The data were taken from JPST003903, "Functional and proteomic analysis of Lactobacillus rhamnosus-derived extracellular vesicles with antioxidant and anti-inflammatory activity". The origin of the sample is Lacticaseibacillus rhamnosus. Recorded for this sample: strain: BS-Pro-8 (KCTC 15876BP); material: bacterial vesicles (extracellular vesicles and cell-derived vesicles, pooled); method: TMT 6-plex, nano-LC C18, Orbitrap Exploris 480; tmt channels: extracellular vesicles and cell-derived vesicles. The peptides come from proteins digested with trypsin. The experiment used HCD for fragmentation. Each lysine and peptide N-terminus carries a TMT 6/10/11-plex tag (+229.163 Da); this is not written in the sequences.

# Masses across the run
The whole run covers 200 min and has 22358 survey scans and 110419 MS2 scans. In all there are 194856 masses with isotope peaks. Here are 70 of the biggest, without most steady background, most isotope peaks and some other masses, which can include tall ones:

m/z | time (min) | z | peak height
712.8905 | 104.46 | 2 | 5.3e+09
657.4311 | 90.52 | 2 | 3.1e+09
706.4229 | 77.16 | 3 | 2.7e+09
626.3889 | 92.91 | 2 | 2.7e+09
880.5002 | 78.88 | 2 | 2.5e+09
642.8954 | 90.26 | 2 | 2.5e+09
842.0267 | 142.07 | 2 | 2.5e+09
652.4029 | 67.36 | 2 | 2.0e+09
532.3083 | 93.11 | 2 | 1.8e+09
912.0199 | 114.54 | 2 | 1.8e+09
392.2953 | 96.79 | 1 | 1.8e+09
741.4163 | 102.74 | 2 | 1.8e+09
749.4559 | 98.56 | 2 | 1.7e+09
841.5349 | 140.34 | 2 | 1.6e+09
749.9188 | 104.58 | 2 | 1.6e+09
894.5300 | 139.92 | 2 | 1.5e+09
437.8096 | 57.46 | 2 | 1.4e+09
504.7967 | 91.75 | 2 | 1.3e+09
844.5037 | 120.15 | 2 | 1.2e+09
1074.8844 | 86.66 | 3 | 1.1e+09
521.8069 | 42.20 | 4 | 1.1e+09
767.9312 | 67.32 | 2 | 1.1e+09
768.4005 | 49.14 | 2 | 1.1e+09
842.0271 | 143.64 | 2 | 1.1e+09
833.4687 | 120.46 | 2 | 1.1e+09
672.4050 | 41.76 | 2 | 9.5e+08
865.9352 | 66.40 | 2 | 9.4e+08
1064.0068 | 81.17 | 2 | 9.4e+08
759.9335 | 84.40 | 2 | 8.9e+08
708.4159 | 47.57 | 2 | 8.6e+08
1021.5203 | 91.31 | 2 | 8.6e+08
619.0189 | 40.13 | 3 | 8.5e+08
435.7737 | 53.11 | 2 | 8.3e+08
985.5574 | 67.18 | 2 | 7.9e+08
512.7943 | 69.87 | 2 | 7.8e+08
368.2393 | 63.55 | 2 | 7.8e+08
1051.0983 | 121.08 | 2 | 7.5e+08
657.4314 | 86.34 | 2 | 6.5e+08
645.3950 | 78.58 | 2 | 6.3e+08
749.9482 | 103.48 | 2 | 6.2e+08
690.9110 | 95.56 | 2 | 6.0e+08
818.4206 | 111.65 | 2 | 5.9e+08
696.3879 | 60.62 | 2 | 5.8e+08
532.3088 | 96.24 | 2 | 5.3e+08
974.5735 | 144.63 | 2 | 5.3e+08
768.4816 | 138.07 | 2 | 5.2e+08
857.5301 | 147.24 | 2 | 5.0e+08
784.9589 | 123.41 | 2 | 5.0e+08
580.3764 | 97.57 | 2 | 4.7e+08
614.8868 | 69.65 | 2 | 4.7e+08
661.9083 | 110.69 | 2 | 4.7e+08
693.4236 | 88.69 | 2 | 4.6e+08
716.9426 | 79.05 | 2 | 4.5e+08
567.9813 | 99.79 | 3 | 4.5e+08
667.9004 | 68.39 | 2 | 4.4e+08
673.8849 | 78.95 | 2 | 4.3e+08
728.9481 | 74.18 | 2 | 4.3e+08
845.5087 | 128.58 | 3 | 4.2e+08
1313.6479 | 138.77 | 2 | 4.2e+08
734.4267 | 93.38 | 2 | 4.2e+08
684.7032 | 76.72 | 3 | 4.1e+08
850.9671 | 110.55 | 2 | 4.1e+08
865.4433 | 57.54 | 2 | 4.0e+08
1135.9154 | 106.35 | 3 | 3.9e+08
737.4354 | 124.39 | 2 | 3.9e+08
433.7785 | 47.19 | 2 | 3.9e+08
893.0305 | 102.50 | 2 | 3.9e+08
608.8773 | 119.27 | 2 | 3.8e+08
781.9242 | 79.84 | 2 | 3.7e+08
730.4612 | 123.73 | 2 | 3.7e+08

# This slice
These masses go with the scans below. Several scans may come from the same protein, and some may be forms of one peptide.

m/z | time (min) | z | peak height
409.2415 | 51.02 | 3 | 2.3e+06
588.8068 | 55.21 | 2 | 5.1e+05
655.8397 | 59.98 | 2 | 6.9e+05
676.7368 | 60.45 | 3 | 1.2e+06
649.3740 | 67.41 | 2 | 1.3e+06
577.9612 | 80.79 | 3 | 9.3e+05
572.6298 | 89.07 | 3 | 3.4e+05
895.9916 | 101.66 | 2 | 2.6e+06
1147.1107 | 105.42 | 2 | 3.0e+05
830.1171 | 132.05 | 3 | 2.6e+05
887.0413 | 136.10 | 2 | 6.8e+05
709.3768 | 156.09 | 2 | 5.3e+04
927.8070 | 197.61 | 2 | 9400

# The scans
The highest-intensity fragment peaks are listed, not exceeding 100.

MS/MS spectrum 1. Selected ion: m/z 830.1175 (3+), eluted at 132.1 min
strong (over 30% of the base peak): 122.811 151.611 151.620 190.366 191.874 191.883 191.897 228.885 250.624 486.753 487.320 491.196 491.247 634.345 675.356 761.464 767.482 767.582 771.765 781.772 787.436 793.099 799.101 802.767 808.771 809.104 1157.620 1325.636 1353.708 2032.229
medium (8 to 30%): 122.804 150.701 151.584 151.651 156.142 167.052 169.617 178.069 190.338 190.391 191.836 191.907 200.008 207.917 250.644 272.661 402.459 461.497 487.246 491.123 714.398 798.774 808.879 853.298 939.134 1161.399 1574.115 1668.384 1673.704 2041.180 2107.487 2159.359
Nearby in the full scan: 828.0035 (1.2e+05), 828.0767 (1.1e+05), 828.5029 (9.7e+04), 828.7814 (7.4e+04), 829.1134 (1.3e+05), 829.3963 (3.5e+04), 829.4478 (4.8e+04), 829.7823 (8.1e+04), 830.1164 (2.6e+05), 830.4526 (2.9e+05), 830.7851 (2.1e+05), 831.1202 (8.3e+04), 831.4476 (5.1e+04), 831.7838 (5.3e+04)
Leading candidate: no peptide assigned

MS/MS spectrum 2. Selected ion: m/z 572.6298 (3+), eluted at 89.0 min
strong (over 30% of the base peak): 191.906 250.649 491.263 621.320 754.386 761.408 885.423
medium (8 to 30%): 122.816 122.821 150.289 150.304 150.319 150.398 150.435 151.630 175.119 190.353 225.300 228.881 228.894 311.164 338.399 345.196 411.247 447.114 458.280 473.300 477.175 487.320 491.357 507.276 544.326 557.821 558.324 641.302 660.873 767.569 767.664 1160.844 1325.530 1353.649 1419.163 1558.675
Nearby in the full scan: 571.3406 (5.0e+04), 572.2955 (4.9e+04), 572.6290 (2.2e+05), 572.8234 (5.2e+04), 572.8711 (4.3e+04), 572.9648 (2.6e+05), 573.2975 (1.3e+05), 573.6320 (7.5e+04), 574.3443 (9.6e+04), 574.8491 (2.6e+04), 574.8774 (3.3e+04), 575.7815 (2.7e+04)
Leading candidate: NYNPLMIDDVHR (confidence 99%)
Protein: Glycosyltransferase (E6L36_12390, A0A508YWQ0)
Peak assignments: y1 at 175.119; y3 at 411.247; b2 at 507.276; b3 at 621.320; y5 at 641.302; y6 at 754.386; y7 at 885.423

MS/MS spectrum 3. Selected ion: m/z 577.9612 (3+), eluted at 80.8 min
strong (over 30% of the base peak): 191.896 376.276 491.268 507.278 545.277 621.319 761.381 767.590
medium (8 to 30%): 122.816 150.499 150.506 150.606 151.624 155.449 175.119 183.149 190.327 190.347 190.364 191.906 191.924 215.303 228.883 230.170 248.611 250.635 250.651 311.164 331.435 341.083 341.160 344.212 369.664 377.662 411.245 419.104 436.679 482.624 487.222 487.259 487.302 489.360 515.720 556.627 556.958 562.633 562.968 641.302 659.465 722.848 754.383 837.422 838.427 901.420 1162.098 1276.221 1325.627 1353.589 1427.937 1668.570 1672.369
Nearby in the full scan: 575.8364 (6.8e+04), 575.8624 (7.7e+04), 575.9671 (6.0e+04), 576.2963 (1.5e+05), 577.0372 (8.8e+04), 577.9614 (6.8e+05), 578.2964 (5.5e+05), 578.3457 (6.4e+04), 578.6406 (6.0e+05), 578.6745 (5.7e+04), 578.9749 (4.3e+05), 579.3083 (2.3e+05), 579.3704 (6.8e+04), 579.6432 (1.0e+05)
Relative to scan 2, this peptide measures about 15.99 Da heavier. Recurring here: that scan's b2, b3, y1, y3, y5 and y6. Shifted by that mass: scan 2's y7 to 901.420.
Leading candidate: NYNPLM[+15.9949]IDDVHR (confidence 99%)
Protein: Glycosyltransferase (E6L36_12390, A0A508YWQ0)
Peak assignments: y1 at 175.119; cleaved tag at 230.170; b1 at 344.212; y3 at 411.245; b2 at 507.278; parent-64^3 at 556.627; parent-64^3 M+1 at 556.958; b3 at 621.319; y5 at 641.302; y6 at 754.383; y7-64 at 837.422; y7 at 901.420

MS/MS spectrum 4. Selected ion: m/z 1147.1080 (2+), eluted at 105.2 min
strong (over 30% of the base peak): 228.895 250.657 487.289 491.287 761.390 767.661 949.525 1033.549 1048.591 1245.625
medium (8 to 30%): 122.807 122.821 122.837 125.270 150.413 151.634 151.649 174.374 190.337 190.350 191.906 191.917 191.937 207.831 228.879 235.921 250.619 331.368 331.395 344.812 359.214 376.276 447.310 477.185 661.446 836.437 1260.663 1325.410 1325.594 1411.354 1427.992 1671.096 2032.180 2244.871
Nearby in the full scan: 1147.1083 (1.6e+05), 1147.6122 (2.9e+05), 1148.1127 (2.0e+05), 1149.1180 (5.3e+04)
Leading candidate: EGISGYLVPN[+0.9840]GESQQGAK (confidence 75%)
Protein: Glycosyltransferase (E6L36_12390, A0A508YWQ0), if the peptide is right
Peak assignments: b1 at 359.214; y1 at 376.276; y2 at 447.310; b6 at 836.437; b7 at 949.525; y8 at 1033.549; b8 at 1048.591; y10 at 1245.625; b10 at 1260.663

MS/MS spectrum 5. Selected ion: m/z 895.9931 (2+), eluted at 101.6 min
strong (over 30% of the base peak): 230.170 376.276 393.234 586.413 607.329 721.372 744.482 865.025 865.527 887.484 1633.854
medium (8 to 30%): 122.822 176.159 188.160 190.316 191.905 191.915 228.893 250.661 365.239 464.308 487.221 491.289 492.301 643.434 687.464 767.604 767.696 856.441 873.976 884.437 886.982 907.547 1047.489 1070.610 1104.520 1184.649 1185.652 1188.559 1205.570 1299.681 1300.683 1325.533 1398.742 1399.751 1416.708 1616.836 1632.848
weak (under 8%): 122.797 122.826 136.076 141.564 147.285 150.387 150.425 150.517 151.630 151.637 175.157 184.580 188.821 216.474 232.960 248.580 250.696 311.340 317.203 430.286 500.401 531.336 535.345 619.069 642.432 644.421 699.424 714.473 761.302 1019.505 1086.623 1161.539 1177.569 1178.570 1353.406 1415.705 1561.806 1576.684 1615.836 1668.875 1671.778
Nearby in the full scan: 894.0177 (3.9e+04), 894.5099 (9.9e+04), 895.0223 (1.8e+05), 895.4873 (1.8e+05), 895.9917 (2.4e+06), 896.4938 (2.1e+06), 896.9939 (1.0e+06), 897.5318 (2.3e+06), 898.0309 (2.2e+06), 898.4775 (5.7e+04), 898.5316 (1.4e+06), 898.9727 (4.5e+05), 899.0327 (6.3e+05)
Leading candidate: YVDNYYGTPLK (confidence 99%)
Protein: Guanylate kinase (gmk, A0A2A5L7D1)
Peak assignments: imm. Y at 136.076; cleaved tag at 230.170; a1 at 365.239; y1 at 376.276; b1 at 393.234; a2 at 464.308; b2 at 492.301; y3 at 586.413; b3 at 607.329; y4 at 687.464; b4 at 721.372; y5 at 744.482; a5 at 856.441; b5 at 884.437; parent-18^2 at 886.982; parent-17^2 at 887.484; y6 at 907.547; y7 at 1070.610; b7 at 1104.520; a8 at 1177.569; a8 M+1 at 1178.570; y8 at 1184.649; y8 M+1 at 1185.652; b8 at 1205.570; y9 at 1299.681; y9 M+1 at 1300.683; y10 at 1398.742; y10 M+1 at 1399.751; b10 at 1415.705; b10 M+1 at 1416.708

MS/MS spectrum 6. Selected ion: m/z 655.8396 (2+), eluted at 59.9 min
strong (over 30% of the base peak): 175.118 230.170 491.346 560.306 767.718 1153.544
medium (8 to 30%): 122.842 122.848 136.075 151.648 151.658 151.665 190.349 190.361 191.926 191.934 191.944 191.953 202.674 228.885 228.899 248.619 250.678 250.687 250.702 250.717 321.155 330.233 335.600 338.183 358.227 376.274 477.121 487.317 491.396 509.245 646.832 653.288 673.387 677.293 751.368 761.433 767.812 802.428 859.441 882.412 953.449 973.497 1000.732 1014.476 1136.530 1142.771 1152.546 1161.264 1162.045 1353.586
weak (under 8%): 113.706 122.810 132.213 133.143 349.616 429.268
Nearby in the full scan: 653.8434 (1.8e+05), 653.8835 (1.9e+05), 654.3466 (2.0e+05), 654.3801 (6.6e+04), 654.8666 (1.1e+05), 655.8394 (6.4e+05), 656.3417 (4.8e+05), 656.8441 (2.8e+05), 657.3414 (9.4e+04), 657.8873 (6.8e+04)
Leading candidate: QAMLEGNYR (confidence 99%)
Protein: Guanylate kinase (gmk, A0A2A5L7D1)
Peak assignments: imm. Y at 136.075; y1 at 175.118; cleaved tag at 230.170; y2-17 at 321.155; a1 at 330.233; y2 at 338.183; b1 at 358.227; b2 at 429.268; y4 at 509.245; b3 at 560.306; parent-18^2 at 646.832; b4 at 673.387; y6 at 751.368; b5 at 802.428; b6 at 859.441; y7 at 882.412; y8 at 953.449; b7 at 973.497

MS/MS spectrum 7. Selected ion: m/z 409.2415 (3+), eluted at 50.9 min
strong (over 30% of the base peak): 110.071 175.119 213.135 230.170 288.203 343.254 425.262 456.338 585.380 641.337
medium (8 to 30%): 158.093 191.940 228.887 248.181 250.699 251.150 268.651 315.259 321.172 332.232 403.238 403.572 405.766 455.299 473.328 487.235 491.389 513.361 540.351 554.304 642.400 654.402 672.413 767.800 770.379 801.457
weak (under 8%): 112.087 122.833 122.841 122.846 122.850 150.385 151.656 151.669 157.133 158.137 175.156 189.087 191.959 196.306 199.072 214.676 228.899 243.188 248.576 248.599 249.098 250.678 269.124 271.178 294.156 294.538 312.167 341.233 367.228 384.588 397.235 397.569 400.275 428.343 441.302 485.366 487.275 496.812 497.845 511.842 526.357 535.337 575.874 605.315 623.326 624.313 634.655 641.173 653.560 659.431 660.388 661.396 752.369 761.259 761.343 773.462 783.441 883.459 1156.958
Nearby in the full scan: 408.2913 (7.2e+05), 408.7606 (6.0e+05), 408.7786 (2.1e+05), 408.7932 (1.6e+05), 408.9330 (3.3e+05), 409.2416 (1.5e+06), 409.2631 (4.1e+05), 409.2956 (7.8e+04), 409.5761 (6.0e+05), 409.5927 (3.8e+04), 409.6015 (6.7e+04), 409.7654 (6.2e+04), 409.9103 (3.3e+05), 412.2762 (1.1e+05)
Leading candidate: IIESEHLR (confidence 99%)
Protein: Guanylate kinase (gmk, A0A2A5L7D1)
Peak assignments: imm. H at 110.071; imm. R-17 at 112.087; y1-17 at 158.093; y1 at 175.119; y3^2 at 213.135; cleaved tag at 230.170; int. HL at 251.150; y4-18^2 at 268.651; y2-17 at 271.178; y2 at 288.203; y5-18^2 at 312.167; a1 at 315.259; y5^2 at 321.172; b1 at 343.254; parent-18^3 at 403.238; parent-18^3 M+1 at 403.572; y3 at 425.262; a2 at 428.343; b2 at 456.338; y4 at 554.304; b3 at 585.380; y5-18 at 623.326; y5-17 at 624.313; y5 at 641.337; b4-18 at 654.402; b4 at 672.413; y6-18 at 752.369; y6 at 770.379; a5 at 773.462; b5-18 at 783.441; b5 at 801.457; y7 at 883.459

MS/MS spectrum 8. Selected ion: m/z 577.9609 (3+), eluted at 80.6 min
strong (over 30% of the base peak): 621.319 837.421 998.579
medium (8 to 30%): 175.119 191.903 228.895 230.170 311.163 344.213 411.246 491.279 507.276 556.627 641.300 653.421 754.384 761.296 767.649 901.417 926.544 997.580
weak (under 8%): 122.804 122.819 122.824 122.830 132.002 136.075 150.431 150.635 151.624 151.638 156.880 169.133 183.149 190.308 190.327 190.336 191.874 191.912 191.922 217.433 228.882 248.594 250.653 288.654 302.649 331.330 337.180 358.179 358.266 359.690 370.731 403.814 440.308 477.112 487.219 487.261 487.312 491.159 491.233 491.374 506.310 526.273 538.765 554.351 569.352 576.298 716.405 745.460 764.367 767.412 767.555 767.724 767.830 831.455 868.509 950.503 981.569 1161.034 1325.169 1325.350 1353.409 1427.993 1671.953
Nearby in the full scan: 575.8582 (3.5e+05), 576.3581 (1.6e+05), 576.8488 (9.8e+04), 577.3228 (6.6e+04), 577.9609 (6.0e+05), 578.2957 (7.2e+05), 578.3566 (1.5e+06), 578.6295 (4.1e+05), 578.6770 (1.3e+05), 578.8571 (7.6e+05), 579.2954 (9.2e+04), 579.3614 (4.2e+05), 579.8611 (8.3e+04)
The same precursor as scan 3 and at about the same time. The peaks in common include that scan's b1, b2, b3, y1, y3, y5, y6 and y7.
Leading candidate: NYNPLM[+15.9949]IDDVHR (confidence 99%)
Protein: Glycosyltransferase (E6L36_12390, A0A508YWQ0)
Peak assignments: imm. Y at 136.075; y1 at 175.119; cleaved tag at 230.170; b1 at 344.213; int. PLM[+15.9949] at 358.179; y3 at 411.246; b2 at 507.276; y4 at 526.273; parent-64^3 at 556.627; b3 at 621.319; y5 at 641.300; y6 at 754.384; b5 at 831.455; y7-64 at 837.421; y7 at 901.417; y8-64 at 950.503

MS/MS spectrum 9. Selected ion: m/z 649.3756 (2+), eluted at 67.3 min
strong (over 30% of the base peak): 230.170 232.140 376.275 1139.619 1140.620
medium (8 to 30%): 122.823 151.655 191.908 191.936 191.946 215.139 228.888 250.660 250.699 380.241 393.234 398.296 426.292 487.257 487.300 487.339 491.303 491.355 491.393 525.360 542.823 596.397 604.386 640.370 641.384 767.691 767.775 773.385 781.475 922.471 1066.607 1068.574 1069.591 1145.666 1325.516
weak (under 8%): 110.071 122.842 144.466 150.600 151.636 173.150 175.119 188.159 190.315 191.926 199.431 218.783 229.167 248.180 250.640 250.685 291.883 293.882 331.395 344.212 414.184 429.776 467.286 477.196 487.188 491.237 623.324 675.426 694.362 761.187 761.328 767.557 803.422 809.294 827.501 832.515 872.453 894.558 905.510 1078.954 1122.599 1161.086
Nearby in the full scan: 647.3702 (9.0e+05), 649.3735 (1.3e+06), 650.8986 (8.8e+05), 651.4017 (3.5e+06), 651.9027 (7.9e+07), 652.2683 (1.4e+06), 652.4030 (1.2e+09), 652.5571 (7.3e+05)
Leading candidate: YTEAIDK (confidence 90%)
Protein: Glycosyltransferase (E6L36_12390, A0A508YWQ0)
Peak assignments: cleaved tag at 230.170; y1 at 376.275; b1 at 393.234; y2 at 491.303; y3 at 604.386; b3 at 623.324; parent-18^2 at 640.370; y4 at 675.426; b4 at 694.362; y6 at 905.510; b6 at 922.471

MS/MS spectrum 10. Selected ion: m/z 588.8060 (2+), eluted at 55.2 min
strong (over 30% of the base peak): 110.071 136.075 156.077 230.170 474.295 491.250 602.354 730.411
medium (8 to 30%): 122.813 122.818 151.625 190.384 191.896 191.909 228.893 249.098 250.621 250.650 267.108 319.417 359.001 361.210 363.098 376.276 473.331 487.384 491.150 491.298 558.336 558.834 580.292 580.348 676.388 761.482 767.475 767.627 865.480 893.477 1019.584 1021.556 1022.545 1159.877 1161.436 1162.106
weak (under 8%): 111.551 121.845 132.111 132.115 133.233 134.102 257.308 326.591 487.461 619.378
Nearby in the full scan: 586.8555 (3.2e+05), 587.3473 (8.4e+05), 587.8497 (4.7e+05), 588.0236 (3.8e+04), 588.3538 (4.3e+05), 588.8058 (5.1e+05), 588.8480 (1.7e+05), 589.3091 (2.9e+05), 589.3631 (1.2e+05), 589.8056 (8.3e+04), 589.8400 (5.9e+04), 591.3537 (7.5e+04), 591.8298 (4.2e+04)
Leading candidate: unassigned

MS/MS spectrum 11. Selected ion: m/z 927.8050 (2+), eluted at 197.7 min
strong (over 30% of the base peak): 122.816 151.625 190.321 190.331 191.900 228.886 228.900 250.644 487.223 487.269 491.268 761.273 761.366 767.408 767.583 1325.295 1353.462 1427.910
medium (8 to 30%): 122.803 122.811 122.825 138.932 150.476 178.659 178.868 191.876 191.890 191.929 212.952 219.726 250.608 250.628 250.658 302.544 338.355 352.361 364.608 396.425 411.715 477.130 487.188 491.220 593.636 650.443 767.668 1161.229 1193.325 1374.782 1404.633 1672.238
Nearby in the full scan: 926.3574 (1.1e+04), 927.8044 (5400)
Leading candidate: no reliable match

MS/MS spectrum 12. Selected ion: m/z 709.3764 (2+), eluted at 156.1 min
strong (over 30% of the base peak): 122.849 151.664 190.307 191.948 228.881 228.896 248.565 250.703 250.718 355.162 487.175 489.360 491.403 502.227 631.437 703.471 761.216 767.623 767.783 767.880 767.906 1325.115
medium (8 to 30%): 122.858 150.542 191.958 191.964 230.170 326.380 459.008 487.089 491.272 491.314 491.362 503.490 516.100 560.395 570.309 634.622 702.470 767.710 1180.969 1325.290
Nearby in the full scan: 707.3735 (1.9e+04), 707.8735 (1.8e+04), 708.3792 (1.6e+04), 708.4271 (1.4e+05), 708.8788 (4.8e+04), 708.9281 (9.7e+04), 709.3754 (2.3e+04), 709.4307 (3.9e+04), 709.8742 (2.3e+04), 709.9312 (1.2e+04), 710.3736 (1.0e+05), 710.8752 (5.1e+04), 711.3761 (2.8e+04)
Leading candidate: unassigned

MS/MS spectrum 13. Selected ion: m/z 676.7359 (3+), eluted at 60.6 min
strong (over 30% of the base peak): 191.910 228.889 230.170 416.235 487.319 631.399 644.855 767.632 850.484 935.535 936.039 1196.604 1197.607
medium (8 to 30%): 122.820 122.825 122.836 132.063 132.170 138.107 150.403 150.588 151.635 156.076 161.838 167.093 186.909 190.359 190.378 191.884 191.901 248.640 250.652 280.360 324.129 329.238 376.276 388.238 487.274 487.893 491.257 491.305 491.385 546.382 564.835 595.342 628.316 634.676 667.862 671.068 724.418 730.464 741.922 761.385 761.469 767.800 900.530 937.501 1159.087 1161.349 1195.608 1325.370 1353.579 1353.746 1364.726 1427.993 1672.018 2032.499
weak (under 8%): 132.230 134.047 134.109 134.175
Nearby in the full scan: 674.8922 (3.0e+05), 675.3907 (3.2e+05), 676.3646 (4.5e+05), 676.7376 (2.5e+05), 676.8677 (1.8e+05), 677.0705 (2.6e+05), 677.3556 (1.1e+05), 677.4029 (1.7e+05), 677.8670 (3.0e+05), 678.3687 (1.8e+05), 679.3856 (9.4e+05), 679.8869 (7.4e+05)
Leading candidate: VSPEKEPQEAVK (confidence 35%)
Protein: Glycosyltransferase (E6L36_12390, A0A508YWQ0), if the peptide is right
Peak assignments: cleaved tag at 230.170; b1 at 329.238; y1 at 376.276; b5-18^2 at 491.305; y3 at 546.382; b6^2 at 564.835; parent-17^3 at 671.068; y11^2 at 850.484; y6 at 900.530

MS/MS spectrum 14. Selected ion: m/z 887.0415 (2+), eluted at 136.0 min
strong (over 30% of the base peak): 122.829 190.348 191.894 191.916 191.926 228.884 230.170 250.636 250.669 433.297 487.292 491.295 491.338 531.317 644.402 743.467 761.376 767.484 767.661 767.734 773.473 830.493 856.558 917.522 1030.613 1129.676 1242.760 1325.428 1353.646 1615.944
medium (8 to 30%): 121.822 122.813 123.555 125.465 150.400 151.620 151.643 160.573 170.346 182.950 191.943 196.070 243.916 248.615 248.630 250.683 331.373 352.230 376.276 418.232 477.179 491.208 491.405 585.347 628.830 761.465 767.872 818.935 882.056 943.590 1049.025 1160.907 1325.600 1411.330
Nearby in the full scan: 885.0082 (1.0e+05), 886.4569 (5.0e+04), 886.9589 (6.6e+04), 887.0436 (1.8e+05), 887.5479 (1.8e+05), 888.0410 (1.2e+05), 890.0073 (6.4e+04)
Leading candidate: GMLIVLSGPSGVGK (confidence 99%)
Protein: Guanylate kinase (gmk, A0A2A5L7D1)
Peak assignments: cleaved tag at 230.170; y1 at 376.276; b2 at 418.232; y2 at 433.297; b3 at 531.317; b4 at 644.402; b5 at 743.467; y6 at 773.473; y7 at 830.493; b6 at 856.558; y8 at 917.522; b7 at 943.590; y9 at 1030.613; y10 at 1129.676; y11 at 1242.760

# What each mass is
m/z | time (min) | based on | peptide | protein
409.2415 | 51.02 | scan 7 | IIESEHLR | gmk
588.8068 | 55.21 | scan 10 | unassigned | -
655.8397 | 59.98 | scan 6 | QAMLEGNYR | gmk
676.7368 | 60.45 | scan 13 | VSPEKEPQEAVK (only a guess) | Glycosyltransferase (A0A508YWQ0), if the peptide is right
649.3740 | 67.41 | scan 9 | YTEAIDK | Glycosyltransferase (A0A508YWQ0)
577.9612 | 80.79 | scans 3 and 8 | NYNPLM[+15.9949]IDDVHR | Glycosyltransferase (A0A508YWQ0)
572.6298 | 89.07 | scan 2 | NYNPLMIDDVHR | Glycosyltransferase (A0A508YWQ0)
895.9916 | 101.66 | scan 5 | YVDNYYGTPLK | gmk
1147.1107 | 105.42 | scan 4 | EGISGYLVPN[+0.9840]GESQQGAK (uncertain) | Glycosyltransferase (A0A508YWQ0), if the peptide is right
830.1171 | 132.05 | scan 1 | unassigned | -
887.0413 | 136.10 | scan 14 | GMLIVLSGPSGVGK | gmk
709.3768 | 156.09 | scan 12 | unassigned | -
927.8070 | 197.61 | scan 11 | unassigned | -

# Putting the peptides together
- Scans 2, 3, 8 and 9: 2 peptides of Glycosyltransferase (E6L36_12390, A0A508YWQ0). These scans cover residues 40-51 and 81-87 of its 508 residues. Scans 4 and 13 may belong here too.
- Scans 5, 6, 7 and 14: 4 peptides of Guanylate kinase (gmk, A0A2A5L7D1). These scans cover residues 5-18, 23-31, 77-87 and 182-189 of its 208 residues.